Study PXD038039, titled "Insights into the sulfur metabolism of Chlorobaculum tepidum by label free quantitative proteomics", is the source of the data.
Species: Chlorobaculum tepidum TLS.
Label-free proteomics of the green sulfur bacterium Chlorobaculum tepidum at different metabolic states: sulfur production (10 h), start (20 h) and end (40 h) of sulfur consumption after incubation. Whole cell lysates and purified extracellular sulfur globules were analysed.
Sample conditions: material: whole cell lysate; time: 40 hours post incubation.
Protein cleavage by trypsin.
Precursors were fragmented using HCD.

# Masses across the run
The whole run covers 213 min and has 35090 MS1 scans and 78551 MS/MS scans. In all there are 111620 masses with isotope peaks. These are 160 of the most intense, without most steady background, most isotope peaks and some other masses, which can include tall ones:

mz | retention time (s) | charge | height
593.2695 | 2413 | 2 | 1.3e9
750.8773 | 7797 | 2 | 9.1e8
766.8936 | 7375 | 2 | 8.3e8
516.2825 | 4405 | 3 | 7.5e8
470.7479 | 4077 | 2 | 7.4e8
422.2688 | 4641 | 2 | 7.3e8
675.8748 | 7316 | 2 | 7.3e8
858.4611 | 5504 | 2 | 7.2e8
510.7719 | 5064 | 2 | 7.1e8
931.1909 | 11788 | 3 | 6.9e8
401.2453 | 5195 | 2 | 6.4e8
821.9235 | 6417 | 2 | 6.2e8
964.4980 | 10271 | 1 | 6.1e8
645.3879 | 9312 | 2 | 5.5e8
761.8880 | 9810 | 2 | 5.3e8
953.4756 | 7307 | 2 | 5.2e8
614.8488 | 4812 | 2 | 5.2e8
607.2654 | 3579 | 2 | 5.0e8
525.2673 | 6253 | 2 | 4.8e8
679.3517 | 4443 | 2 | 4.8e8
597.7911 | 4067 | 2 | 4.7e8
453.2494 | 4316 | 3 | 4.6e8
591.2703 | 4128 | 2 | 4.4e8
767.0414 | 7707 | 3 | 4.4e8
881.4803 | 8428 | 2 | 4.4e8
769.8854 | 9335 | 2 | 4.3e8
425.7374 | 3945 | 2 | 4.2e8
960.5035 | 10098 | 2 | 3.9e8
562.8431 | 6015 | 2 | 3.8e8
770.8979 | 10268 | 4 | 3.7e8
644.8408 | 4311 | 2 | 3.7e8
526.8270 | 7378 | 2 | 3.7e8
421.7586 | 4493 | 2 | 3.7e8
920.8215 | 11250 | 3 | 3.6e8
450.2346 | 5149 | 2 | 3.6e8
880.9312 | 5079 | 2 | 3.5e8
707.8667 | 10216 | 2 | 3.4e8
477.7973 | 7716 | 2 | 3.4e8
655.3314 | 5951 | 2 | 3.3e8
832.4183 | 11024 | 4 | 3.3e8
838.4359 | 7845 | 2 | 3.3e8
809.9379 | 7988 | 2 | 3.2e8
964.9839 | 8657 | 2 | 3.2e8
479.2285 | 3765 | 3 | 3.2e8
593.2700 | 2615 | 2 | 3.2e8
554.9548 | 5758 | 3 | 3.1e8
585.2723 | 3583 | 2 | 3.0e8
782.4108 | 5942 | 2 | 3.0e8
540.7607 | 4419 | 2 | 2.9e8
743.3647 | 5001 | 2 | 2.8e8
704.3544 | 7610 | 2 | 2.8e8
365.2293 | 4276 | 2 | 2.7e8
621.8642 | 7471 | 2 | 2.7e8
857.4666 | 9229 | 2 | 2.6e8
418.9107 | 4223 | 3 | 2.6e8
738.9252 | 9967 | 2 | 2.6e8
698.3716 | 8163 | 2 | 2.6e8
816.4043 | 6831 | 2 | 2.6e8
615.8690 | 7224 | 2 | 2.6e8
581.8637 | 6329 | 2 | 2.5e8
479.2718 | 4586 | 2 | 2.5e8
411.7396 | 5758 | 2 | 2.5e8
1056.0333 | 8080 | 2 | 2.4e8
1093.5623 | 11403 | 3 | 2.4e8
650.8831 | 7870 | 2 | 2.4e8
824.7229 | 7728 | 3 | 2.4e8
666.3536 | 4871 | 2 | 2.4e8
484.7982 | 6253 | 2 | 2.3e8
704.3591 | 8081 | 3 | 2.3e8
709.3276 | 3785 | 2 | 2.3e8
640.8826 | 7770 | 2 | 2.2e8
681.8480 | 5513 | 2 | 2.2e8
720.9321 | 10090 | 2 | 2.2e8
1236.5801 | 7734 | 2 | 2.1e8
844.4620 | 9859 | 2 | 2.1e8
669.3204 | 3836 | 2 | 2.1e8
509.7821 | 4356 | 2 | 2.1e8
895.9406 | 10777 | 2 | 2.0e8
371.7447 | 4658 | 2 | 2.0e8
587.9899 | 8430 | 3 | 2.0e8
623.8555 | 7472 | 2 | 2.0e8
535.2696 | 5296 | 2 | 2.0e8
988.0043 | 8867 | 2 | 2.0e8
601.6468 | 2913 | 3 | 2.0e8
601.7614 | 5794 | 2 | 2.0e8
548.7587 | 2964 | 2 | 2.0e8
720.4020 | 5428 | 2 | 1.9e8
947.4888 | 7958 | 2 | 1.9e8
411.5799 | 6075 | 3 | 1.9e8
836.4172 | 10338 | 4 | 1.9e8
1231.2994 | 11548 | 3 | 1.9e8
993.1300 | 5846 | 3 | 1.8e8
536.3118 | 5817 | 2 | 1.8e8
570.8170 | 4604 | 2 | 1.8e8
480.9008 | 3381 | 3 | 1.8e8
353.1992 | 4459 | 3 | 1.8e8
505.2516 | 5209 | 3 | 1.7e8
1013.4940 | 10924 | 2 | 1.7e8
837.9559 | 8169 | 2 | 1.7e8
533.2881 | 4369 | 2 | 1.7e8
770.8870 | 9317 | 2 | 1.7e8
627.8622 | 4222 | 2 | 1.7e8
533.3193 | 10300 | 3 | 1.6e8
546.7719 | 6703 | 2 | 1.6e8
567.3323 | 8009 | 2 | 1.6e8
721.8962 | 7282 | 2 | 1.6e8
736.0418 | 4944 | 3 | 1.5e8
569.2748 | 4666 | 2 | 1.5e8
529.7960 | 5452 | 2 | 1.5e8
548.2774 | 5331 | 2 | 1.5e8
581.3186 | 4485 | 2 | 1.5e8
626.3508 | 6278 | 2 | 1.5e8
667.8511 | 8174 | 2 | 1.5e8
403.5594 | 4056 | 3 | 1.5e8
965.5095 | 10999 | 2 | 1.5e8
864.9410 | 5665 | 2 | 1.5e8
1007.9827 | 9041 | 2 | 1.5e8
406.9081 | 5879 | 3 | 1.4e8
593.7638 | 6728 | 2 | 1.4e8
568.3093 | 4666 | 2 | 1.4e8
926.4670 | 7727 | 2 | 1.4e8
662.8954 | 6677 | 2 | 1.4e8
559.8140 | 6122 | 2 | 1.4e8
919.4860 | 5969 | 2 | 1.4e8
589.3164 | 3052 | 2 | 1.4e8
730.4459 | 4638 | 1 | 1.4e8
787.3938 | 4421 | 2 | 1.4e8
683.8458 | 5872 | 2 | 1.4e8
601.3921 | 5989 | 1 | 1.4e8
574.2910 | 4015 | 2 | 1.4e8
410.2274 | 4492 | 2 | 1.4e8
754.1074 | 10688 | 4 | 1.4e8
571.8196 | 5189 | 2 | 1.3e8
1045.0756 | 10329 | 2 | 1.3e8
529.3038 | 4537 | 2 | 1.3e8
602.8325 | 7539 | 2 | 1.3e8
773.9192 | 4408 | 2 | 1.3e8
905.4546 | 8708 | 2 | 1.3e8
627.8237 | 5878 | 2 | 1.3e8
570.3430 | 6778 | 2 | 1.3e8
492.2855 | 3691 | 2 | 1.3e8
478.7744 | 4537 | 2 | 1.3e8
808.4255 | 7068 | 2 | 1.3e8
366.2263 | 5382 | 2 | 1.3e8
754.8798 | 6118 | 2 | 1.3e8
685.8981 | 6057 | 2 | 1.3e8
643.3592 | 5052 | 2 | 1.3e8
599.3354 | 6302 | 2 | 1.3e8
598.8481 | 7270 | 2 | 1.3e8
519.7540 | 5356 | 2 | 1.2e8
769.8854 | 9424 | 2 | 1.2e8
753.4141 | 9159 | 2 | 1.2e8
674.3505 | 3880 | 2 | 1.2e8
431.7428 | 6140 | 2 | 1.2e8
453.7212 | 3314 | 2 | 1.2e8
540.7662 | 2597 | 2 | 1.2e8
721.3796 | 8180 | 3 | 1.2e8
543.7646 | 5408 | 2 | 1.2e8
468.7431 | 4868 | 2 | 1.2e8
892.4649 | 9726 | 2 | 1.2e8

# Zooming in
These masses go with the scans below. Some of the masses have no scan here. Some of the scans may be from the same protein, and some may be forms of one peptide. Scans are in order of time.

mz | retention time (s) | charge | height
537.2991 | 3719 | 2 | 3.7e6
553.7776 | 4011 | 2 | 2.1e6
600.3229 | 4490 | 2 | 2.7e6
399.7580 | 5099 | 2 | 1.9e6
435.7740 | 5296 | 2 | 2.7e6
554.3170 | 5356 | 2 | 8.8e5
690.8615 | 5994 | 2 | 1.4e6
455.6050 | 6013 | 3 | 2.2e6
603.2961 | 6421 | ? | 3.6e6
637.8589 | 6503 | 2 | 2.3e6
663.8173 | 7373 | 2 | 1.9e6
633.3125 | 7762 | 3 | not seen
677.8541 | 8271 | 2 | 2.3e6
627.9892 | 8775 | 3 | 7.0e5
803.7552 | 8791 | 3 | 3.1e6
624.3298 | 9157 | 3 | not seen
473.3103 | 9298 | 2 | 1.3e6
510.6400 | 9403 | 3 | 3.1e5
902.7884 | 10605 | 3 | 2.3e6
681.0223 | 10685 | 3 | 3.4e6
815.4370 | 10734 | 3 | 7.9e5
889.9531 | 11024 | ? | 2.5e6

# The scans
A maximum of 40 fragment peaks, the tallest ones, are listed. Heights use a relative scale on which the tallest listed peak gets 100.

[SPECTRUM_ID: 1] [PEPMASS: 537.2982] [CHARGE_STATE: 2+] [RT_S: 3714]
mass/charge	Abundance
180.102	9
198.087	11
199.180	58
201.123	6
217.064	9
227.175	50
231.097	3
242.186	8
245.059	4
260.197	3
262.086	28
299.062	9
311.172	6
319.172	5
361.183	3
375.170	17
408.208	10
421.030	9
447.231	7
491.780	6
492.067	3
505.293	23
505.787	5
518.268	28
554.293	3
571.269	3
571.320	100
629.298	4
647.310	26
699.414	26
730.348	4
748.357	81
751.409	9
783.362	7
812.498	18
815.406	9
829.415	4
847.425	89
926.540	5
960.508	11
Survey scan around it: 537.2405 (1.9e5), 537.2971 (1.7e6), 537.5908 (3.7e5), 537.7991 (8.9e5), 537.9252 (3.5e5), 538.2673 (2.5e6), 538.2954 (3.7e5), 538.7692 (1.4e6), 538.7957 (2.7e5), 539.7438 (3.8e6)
Peak annotations:
199.18	a2
201.12	int(VT)
227.18	b2
231.10	int(TE)
319.17	y3
447.23	y4
518.27	y5
629.30	y6-H2O
647.31	y6
730.35	y7-H2O
748.36	y7
829.42	y8-H2O
847.43	y8
960.51	y9
Proposed peptide: LLVTEAQSGR (prob. 90%)
Source protein: Schlafen AlbA-2 domain-containing protein (CT0676, Q8KEL2)

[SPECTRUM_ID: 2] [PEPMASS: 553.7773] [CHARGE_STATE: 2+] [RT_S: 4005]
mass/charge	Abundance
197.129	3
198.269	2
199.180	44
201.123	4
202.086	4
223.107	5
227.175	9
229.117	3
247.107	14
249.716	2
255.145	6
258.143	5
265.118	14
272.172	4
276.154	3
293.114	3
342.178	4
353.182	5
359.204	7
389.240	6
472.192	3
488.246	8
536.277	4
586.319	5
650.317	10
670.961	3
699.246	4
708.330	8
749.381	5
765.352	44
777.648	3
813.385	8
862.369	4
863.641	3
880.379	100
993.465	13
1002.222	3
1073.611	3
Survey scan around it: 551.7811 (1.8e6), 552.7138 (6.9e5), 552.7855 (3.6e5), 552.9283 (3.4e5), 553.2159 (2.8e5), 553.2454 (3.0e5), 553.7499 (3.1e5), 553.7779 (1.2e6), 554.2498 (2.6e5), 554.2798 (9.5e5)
Peak annotations:
199.18	a2
201.12	int(LD-CO)
227.18	b2
229.12	int(LD)
255.15	y2-NH3
272.17	y2
342.18	y3-NH3
359.20	y3
488.25	y4
708.33	y6
765.35	y7
862.37	y8-H2O
880.38	y8
993.47	y9
Proposed peptide: LLDGGYESPR (prob. 99%)
Source protein: Cobyric acid synthase (cobQ, Q8KDV6)
Likely interfering peptide: EYYNM(ox)LEK (2+), giving y2 276.15, b2 293.11, y3 389.24, y4 536.28, y5 650.32, y6 813.39

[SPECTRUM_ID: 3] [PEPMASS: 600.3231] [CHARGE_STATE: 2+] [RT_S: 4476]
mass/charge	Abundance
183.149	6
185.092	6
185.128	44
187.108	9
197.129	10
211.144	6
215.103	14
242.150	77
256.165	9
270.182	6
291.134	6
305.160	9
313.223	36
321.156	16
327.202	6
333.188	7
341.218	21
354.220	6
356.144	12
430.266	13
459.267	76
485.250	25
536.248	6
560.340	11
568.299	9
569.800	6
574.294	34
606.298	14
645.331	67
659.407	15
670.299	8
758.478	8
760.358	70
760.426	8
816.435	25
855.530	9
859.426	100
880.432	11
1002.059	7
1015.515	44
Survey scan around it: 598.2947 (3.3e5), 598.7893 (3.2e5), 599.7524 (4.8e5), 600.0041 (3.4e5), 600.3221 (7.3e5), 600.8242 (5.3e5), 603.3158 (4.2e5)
Peak annotations:
185.13	b2
187.11	int(VD-CO)
215.10	int(VD)
242.15	b3
256.17	int(GVV)
270.18	int(LGV)
313.22	a4
341.22	b4
459.27	y4
574.29	y5
645.33	y6
760.36	y7
859.43	y8
1015.52	y10
Proposed peptide: ALGVVDAN(deam)GQVR (prob. 99%)
Source protein: Schlafen AlbA-2 domain-containing protein (CT0676, Q8KEL2)

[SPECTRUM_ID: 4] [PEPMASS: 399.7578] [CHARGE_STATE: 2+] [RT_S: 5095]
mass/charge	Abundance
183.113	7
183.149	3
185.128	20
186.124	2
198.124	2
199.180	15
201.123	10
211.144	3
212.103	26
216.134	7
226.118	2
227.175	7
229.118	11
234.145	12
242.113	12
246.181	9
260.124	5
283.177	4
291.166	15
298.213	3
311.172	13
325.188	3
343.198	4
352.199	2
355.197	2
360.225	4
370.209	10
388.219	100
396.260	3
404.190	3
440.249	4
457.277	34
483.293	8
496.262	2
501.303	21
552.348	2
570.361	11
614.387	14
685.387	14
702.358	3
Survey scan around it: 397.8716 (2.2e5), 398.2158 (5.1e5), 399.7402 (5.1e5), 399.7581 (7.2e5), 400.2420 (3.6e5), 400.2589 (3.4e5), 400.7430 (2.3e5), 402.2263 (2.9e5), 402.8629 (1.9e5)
Peak annotations:
183.15	int(LP-CO)
185.13	b2
199.18	int(LI-CO)
211.14	int(LP)
216.13	y2-H2O
227.18	int(LI)
234.15	y2
242.11	int(PGS)
291.17	y3
298.21	b3
355.20	int(LPGS)
370.21	y4-H2O
388.22	y4
483.29	y5-H2O
501.30	y5
614.39	y6
Proposed peptide: ALILPGSK (prob. 99%)
Source protein: Cobyric acid synthase (cobQ, Q8KDV6)
Likely interfering peptide: IDLPNVK (2+), giving b2 229.12, y2 246.18, y3 360.23, y4 457.28, y5 570.36, y6 685.39

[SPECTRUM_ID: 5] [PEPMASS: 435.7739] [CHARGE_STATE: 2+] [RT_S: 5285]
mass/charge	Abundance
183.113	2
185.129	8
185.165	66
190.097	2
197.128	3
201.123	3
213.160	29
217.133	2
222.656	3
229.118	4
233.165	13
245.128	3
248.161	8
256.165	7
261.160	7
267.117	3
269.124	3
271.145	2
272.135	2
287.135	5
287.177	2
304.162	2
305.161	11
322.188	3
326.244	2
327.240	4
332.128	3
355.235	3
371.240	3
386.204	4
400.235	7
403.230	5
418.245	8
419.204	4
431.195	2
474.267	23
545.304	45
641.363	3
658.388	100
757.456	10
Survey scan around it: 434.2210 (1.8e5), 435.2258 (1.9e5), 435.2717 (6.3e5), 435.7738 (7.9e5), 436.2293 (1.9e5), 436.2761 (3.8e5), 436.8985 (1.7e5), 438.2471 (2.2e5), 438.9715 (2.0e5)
Peak annotations:
185.13	int(LA)
185.17	a2
201.12	int(VE-CO)
213.16	b2
229.12	int(VE)
256.17	int(LAA)
287.14	y2-NH3
304.16	y2
326.24	b3
355.24	int(VLAA)
386.20	y3-NH3
403.23	y3
474.27	y4
545.30	y5
641.36	y6-NH3
658.39	y6
757.46	y7
Proposed peptide: LVLAAVER (prob. 99%)
Source protein: Electron transfer flavoprotein, alpha subunit (etfA, Q8KAL5)

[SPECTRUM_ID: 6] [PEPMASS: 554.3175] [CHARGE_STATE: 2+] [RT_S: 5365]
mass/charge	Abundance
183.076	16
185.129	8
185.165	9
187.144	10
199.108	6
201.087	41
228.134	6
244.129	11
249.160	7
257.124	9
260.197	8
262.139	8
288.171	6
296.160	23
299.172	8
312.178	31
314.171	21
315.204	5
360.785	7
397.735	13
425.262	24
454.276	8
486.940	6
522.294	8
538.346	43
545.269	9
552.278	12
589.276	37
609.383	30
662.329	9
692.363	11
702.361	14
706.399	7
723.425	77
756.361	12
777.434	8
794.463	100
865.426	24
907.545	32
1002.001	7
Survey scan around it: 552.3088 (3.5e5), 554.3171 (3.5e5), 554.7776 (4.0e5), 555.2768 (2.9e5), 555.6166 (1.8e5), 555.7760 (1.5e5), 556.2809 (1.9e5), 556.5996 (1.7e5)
Peak annotations:
183.08	b2-H2O
185.13	int(AL)
201.09	b2
257.12	int(ANA)
296.16	b3-H2O
299.17	int(LAN)
312.18	y2
314.17	b3
397.74	y7^2
425.26	y3
454.28	y8^2
538.35	y4
552.28	b6-H2O
609.38	y5
706.40	y6-NH3
723.43	y6
777.43	y7-NH3
794.46	y7
907.55	y8
Proposed peptide: EALANALIHR (prob. 99%)
Source protein: Schlafen AlbA-2 domain-containing protein (CT0676, Q8KEL2)
Likely interfering peptide: SGVYLGPEMR (2+), giving b3 244.13, y5 589.28, y6 702.36, y7 865.43

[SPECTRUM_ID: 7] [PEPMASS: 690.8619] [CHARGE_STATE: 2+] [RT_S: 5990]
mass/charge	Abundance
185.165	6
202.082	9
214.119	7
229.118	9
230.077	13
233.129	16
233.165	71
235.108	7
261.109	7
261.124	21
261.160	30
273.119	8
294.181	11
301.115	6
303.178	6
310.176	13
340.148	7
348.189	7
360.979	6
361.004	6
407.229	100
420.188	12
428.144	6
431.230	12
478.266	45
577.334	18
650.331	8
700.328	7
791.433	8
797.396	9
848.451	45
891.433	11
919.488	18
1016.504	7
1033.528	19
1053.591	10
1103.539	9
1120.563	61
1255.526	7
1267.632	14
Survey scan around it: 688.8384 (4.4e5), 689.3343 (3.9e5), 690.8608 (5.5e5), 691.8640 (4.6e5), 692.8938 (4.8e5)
Peak annotations:
202.08	int(SN)
233.13	int(PY-CO)
233.17	a2
235.11	int(FS)
261.12	int(PY)
261.16	b2
273.12	int(SNA)
310.18	y2
348.19	b3
407.23	y3
420.19	int(FSNA)
431.23	int(VAPY)
478.27	y4
577.33	y5
791.43	y7
848.45	y8
919.49	y9
1016.50	y10-NH3
1033.53	y10
1103.54	y11-NH3
1120.56	y11
1267.63	y12
Proposed peptide: IFSNAGVDVAPYK (prob. 99%)
Source protein: Cobyric acid synthase (cobQ, Q8KDV6)

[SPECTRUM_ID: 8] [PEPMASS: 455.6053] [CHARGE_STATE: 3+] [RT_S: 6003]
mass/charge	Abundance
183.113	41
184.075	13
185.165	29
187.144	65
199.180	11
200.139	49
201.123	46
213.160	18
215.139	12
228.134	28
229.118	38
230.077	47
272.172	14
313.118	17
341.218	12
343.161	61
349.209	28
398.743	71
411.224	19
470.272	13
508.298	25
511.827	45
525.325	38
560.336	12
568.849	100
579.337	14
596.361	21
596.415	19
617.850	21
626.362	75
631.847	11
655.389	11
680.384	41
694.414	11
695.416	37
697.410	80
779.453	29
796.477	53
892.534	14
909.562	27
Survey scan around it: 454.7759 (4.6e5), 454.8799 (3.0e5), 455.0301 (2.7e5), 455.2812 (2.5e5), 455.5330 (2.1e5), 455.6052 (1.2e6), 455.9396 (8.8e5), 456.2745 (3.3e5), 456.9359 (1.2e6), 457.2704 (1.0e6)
Peak annotations:
185.17	int(LV-CO)
200.14	int(NL-CO)
201.12	a2
213.16	int(LV)
228.13	int(NL)
229.12	b2
230.08	int(DN)
272.17	y2
341.22	int(NLL)
343.16	b3
349.21	y6^2
398.74	y7^2
508.30	y4-NH3
511.83	y9^2
525.33	y4
560.34	y10-NH3^2
568.85	y10^2
579.34	y5-NH3
596.36	y5
617.85	y11-NH3^2
626.36	y11^2
680.38	y6-NH3
697.41	y6
779.45	y7-NH3
796.48	y7
892.53	y8-NH3
909.56	y8
Proposed peptide: LDNLLVTAPRPR (prob. 99%)
Source protein: Schlafen AlbA-2 domain-containing protein (CT0676, Q8KEL2)

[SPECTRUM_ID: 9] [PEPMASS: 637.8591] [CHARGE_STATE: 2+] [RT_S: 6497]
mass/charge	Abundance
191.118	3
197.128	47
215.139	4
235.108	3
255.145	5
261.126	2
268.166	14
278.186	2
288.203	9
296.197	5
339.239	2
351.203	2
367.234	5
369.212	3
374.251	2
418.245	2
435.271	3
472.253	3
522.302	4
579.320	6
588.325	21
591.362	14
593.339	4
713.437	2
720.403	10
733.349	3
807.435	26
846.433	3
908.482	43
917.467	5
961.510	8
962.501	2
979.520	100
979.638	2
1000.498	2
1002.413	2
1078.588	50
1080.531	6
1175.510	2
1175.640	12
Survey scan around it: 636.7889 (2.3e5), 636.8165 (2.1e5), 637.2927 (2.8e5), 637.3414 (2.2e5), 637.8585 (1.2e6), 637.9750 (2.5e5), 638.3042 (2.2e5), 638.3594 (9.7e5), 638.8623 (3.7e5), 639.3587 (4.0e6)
Peak annotations:
197.13	b2
268.17	int(PVA)
278.19	b3-H2O
288.20	y2
296.20	b3
339.24	a4
367.23	b4
369.21	int(PVAT)
418.25	y3-NH3
435.27	y3
579.32	y11-H2O^2
588.33	y11^2
591.36	y5
720.40	y6
807.44	y7
908.48	y8
961.51	y9-H2O
962.50	y9-NH3
979.52	y9
1078.59	y10
1175.64	y11
Proposed peptide: VPVATSEGVFLR (prob. 99%)
Source protein: Schlafen AlbA-2 domain-containing protein (CT0676, Q8KEL2)

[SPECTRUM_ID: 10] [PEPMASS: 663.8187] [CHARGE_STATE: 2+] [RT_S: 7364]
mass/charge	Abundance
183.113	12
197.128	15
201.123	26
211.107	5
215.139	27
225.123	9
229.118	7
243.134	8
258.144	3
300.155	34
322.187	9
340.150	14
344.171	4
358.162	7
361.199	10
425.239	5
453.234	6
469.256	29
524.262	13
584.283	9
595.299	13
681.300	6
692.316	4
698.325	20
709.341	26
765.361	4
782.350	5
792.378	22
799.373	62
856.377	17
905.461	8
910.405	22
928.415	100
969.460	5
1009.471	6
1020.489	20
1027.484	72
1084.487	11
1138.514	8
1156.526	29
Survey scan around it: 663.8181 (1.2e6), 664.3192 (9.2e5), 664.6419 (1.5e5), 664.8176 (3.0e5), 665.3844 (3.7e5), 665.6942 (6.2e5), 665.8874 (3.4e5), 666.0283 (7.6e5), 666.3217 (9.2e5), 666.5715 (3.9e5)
Peak annotations:
201.12	int(EV-CO)
211.11	int(EV-H2O)
229.12	int(EV)
300.16	b3
322.19	y2
469.26	y3
584.28	y4
681.30	y5-NH3
698.33	y5
782.35	y6-NH3
799.37	y6
910.41	y7-H2O
928.42	y7
1009.47	y8-H2O
1027.48	y8
1138.51	y9-H2O
1156.53	y9
Proposed peptide: GLEVETNDFFR (prob. 99%)
Source protein: Schlafen AlbA-2 domain-containing protein (CT0676, Q8KEL2)
Likely interfering peptide: ELDLM(ox)NAYWR (2+), giving b2 243.13, b3 358.16, y2 361.20, y3 524.26, y4 595.30, y5 709.34, y6 856.38, y7 969.46, y8 1084.49

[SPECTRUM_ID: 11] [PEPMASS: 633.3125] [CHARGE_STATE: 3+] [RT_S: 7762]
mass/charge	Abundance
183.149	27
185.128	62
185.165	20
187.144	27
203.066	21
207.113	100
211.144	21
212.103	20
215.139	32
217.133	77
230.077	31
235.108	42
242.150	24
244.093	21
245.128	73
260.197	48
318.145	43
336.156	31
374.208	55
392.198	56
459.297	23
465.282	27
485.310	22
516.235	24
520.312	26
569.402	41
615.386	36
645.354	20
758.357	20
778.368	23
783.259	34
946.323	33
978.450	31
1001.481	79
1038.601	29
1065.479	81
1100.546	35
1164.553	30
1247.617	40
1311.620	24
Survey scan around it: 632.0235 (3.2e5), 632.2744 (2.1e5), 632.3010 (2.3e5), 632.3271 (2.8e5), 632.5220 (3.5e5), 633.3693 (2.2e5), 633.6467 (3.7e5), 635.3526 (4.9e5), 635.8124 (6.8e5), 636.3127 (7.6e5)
Peak annotations:
185.13	b2
242.15	b3
392.20	int(PFF)
516.24	y4
758.36	y6
778.37	y13^2
978.45	y8
1001.48	y9-CH4SO
1065.48	y9
1100.55	y10-CH4SO
1164.55	y10
1247.62	y11-CH4SO
1311.62	y11
Proposed peptide: IAGTPFFVSGYEIHM(ox)GR (prob. 99%)
Source protein: Cobyric acid synthase (cobQ, Q8KDV6)

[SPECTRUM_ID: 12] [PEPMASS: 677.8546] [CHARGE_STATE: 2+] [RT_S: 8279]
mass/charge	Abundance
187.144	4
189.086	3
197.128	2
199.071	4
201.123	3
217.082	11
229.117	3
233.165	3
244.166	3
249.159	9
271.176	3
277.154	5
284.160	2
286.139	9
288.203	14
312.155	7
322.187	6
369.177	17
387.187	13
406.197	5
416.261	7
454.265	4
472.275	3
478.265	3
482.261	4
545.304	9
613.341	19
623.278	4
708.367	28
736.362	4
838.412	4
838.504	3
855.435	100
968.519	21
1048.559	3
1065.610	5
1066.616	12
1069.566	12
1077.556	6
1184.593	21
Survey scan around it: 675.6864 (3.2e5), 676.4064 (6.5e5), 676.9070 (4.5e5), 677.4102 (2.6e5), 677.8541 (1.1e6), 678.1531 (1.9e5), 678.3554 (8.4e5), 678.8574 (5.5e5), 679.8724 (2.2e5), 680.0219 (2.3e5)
Peak annotations:
189.09	int(DT-CO)
199.07	int(DT-H2O)
201.12	int(ID-CO)
217.08	int(DT)
229.12	int(ID)
271.18	y2-NH3
286.14	b3
288.20	y2
369.18	b4-H2O
387.19	b4
416.26	y3
482.26	b5-H2O
545.30	y4
708.37	y5
838.41	y6-NH3
855.44	y6
968.52	y7
1069.57	y8
1184.59	y9
Proposed peptide: GIDTIFYEQLR (prob. 99%)
Source protein: Schlafen AlbA-2 domain-containing protein (CT0676, Q8KEL2)
Likely interfering peptide: YIEVIIGEDFR (2+), giving b2 277.15, y2 322.19, b3 406.20, y5 623.28, y6 736.36, y9 1077.56

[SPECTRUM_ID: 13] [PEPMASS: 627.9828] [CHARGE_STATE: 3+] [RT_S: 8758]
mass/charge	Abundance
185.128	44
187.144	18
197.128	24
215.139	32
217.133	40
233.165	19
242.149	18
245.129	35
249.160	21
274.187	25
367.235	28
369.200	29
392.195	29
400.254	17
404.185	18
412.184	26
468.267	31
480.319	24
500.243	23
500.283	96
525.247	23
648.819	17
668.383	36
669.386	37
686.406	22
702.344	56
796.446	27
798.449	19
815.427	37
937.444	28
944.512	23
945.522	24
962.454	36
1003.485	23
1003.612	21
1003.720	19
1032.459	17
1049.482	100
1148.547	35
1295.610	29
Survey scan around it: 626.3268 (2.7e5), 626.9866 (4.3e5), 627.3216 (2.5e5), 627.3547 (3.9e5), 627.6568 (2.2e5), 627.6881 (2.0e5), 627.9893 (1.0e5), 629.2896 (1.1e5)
Relative to scan 11, this peptide measures about 15.99 Da lighter. Recurring here: that scan's b2 and b3. Shifted by that mass: that scan's y4 to 500.24, y8 to 962.45, y9 to 1049.48, y10 to 1148.55, y11 to 1295.61.
Peak annotations:
185.13	b2
242.15	b3
392.20	int(PFF)
500.24	y4
525.25	y9^2
962.45	y8
1032.46	y9-NH3
1049.48	y9
1148.55	y10
1295.61	y11
Proposed peptide: IAGTPFFVSGYEIHMGR (prob. 90%)
Source protein: Cobyric acid synthase (cobQ, Q8KDV6)
Likely interfering peptide: IPVAVITNGSLLSDPEVR (3+), giving y2 274.19, b5 480.32, y4 500.28, y6 702.34, y7 815.43

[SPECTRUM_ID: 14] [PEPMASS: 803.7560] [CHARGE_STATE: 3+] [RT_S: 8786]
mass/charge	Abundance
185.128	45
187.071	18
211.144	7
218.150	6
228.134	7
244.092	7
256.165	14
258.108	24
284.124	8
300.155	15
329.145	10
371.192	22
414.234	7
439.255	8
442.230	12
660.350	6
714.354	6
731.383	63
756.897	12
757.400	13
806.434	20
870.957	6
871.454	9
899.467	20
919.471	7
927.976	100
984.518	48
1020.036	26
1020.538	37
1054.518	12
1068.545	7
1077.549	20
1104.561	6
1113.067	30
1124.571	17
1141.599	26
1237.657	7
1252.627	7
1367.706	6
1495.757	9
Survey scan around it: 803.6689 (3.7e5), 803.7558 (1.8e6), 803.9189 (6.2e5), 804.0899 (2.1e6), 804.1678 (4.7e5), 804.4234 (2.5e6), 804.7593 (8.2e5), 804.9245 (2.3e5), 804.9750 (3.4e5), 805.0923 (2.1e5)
Peak annotations:
185.13	b2
187.07	int(AD)
228.13	int(LGG)
244.09	int(GGE)
256.17	b3
258.11	int(ADA)
300.16	int(LAD)
371.19	b4
414.23	a5
442.23	b5
660.35	y5
714.35	y6-NH3
731.38	y6
756.90	y14^2
757.40	y14^2 M+1
806.43	y15^2
870.96	y16^2
871.45	y16^2 M+1
899.47	y17^2
919.47	y18-NH3^2
927.98	y18^2
984.52	y19^2
1020.04	y20^2
1020.54	y20^2 M+1
1068.55	y21-H2O^2
1077.55	y21^2
1104.56	y22-NH3^2
1113.07	y22^2
1124.57	y10-NH3
1141.60	y10
1367.71	y12-NH3
1495.76	y14-NH3
Proposed peptide: ALADALGGEVGASRPVVDAGWLER (prob. 99%)
Source protein: Electron transfer flavoprotein, alpha subunit (etfA, Q8KAL5)

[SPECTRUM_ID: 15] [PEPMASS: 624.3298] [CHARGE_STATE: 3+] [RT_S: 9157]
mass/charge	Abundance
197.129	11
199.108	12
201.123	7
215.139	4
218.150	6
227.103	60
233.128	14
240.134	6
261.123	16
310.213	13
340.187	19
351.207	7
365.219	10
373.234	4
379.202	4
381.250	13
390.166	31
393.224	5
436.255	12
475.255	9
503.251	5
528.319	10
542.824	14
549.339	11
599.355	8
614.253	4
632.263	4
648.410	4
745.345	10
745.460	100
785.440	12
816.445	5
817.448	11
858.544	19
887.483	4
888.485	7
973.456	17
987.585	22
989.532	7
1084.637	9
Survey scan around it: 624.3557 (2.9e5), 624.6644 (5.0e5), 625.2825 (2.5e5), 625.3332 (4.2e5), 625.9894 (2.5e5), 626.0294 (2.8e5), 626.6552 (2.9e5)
Peak annotations:
201.12	y2-NH3
218.15	y2
393.22	y7^2
614.25	b6-H2O
632.26	b6
745.35	b7
785.44	y7
973.46	b9
Proposed peptide: GRSDESLLDLPDLELAK (prob. 90%)
Source protein: Schlafen AlbA-2 domain-containing protein (CT0676, Q8KEL2)

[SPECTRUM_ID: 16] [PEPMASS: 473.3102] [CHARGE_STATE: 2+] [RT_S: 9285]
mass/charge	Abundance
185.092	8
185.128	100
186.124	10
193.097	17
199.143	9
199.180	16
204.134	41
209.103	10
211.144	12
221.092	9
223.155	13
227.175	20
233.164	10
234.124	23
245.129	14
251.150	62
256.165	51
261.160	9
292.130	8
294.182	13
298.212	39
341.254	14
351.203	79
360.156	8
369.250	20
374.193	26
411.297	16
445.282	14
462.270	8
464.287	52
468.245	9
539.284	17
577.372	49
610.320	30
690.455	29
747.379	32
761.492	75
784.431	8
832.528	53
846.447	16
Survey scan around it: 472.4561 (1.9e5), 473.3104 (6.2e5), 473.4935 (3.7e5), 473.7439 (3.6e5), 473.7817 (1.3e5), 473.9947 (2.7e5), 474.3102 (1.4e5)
Peak annotations:
185.13	b2
186.12	y2-H2O
199.18	int(LL-CO)
204.13	y2
227.18	int(LL)
233.16	int(LF-CO)
256.17	b3
261.16	int(LF)
298.21	int(ALL)
341.25	a4
351.20	y3
369.25	b4
411.30	int(ALLL)
464.29	y4
577.37	y5
690.46	y6
761.49	y7
832.53	y8
Proposed peptide: LAALLLFGK (prob. 99%)
Source protein: Schlafen AlbA-2 domain-containing protein (CT0676, Q8KEL2)

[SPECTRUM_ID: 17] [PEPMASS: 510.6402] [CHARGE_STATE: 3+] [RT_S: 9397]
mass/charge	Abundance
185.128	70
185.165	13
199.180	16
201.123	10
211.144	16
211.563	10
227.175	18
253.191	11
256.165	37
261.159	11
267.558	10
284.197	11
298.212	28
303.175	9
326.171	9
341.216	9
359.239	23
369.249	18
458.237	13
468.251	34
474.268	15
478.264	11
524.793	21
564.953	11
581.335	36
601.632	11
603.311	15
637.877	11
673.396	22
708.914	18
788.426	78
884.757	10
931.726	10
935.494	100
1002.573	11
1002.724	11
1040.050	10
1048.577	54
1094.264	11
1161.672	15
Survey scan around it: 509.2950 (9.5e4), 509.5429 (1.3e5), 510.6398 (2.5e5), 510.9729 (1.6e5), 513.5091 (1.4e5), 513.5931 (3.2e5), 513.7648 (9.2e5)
Against scan 16, the neutral mass is about 584.29 Da heavier. Recurring here: scan 16's b2, b3 and b4. Moved by the same mass: scan 16's y2 to 788.43 (y7 here), y3 to 935.49 (y8 here), y4 to 1048.58 (y9 here), y5 to 1161.67 (y10 here).
Peak annotations:
185.13	b2
199.18	int(LL-CO)
227.18	int(LL)
256.17	b3
261.16	int(LF)
298.21	int(ALL)
359.24	y3
369.25	b4
468.25	y8^2
474.27	y4
524.79	y9^2
581.34	y10^2
603.31	y5
637.88	y11^2
673.40	y12^2
708.91	y13^2
788.43	y7
935.49	y8
1048.58	y9
1161.67	y10
Proposed peptide: LAALLLFGKEDALR (prob. 99%)
Source protein: Schlafen AlbA-2 domain-containing protein (CT0676, Q8KEL2)

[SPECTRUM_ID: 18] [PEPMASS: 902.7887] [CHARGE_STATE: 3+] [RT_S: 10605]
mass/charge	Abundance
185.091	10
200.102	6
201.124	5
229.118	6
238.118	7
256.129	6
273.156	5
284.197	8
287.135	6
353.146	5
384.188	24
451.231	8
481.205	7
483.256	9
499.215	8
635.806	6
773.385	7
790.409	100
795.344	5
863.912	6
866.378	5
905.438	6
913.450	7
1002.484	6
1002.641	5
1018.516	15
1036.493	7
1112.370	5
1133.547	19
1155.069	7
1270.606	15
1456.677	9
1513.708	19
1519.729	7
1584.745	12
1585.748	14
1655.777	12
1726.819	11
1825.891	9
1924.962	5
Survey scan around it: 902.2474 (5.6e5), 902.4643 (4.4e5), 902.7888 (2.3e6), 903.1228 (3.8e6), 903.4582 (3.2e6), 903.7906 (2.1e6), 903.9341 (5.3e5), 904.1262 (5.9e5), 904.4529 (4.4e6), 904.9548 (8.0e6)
Peak annotations:
185.09	int(PS)
200.10	int(AQ)
201.12	int(LD-CO)
229.12	int(LD)
238.12	int(PSA-H2O)
256.13	int(PSA)
284.20	b3
287.14	y2-NH3
384.19	int(PSAQ)
451.23	y3
481.21	int(HDLD)
483.26	int(PSAQV)
635.81	y10^2
773.39	y6-NH3
790.41	y6
863.91	y15^2
905.44	y7
913.45	y16^2
1018.52	y8
1133.55	y9
1270.61	y10
1456.68	y11
1513.71	y12
1584.75	y13
1585.75	y13 M+1
1655.78	y14
1726.82	y15
1825.89	y16
1924.96	y17
Proposed peptide: GLLDPSAQVVAAAGWHDLDPLEFER (prob. 99%)
Source protein: Schlafen AlbA-2 domain-containing protein (CT0676, Q8KEL2)

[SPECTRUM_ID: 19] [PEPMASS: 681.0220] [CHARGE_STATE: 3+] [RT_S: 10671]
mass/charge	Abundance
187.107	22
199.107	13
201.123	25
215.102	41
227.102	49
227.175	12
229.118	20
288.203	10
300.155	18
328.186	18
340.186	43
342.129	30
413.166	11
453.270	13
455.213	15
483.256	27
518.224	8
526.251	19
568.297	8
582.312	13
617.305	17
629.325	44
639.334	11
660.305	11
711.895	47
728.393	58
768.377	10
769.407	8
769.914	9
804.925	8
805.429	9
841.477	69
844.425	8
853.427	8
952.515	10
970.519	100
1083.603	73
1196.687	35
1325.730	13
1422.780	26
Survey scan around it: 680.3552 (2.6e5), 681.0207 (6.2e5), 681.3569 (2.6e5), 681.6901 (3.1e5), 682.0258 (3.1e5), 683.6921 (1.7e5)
Peak annotations:
582.31	y4
Proposed peptide: M(ox)LESM(ox)TGVPVLGVIPYFR (prob. 55%)
Source protein: Cobyric acid synthase (cobQ, Q8KDV6), if the peptide is right

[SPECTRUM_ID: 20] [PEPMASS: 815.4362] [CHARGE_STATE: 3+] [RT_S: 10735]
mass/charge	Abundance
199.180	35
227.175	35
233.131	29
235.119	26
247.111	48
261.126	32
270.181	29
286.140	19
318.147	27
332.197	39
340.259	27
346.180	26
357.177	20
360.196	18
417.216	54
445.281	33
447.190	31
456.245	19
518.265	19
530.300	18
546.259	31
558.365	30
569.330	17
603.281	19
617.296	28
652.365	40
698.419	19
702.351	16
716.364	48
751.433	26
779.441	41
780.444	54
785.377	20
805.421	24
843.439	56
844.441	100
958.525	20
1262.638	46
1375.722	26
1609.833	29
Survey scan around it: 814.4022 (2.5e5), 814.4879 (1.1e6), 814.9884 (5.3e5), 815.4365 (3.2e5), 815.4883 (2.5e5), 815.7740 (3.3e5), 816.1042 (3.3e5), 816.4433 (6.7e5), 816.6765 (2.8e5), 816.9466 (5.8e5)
Peak annotations:
270.18	b3
698.42	y6
805.42	y14^2
1262.64	y11
1375.72	y12
1609.83	y14
Proposed peptide: IGVAAIYFPHISNFTDLAPLER (prob. 60%)
Source protein: Cobyric acid synthase (cobQ, Q8KDV6), if the peptide is right

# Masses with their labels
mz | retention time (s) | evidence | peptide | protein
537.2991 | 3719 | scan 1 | LLVTEAQSGR | Schlafen AlbA-2 domain-containing protein (Q8KEL2)
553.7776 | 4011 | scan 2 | LLDGGYESPR | cobQ
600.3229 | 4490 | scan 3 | ALGVVDAN(deam)GQVR | Schlafen AlbA-2 domain-containing protein (Q8KEL2)
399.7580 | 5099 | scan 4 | ALILPGSK | cobQ
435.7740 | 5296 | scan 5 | LVLAAVER | etfA
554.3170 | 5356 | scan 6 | EALANALIHR | Schlafen AlbA-2 domain-containing protein (Q8KEL2)
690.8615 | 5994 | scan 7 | IFSNAGVDVAPYK | cobQ
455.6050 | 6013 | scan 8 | LDNLLVTAPRPR | Schlafen AlbA-2 domain-containing protein (Q8KEL2)
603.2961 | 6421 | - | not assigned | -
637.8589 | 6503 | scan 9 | VPVATSEGVFLR | Schlafen AlbA-2 domain-containing protein (Q8KEL2)
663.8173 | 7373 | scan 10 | GLEVETNDFFR | Schlafen AlbA-2 domain-containing protein (Q8KEL2)
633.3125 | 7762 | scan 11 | IAGTPFFVSGYEIHM(ox)GR | cobQ
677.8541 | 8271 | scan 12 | GIDTIFYEQLR | Schlafen AlbA-2 domain-containing protein (Q8KEL2)
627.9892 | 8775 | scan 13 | IAGTPFFVSGYEIHMGR | cobQ
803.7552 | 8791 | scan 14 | ALADALGGEVGASRPVVDAGWLER | etfA
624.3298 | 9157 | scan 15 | GRSDESLLDLPDLELAK | Schlafen AlbA-2 domain-containing protein (Q8KEL2)
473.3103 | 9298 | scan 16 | LAALLLFGK | Schlafen AlbA-2 domain-containing protein (Q8KEL2)
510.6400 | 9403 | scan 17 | LAALLLFGKEDALR | Schlafen AlbA-2 domain-containing protein (Q8KEL2)
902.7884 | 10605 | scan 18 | GLLDPSAQVVAAAGWHDLDPLEFER | Schlafen AlbA-2 domain-containing protein (Q8KEL2)
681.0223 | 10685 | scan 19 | M(ox)LESM(ox)TGVPVLGVIPYFR (uncertain) | cobQ, if the peptide is right
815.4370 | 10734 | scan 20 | IGVAAIYFPHISNFTDLAPLER (uncertain) | cobQ, if the peptide is right
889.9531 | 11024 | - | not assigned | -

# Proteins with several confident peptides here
- Scans 1, 3, 6, 8, 9, 10, 12, 15, 16, 17 and 18: 11 peptides of Schlafen AlbA-2 domain-containing protein (CT0676, Q8KEL2). These scans cover residues 113-124, 151-175, 185-213, 217-230, 245-255, 297-306, 337-348, 368-378 and 410-419 of its 565 residues.
- Scans 2, 4, 7, 11 and 13: 4 peptides of Cobyric acid synthase (cobQ, Q8KDV6). These scans cover residues 25-37, 295-302, 382-398 and 453-462 of its 500 residues. Scans 19 and 20 may belong here too.
- Scans 5 and 14: 2 peptides of Electron transfer flavoprotein, alpha subunit (etfA, Q8KAL5). These scans cover residues 67-74 and 204-227 of its 302 residues.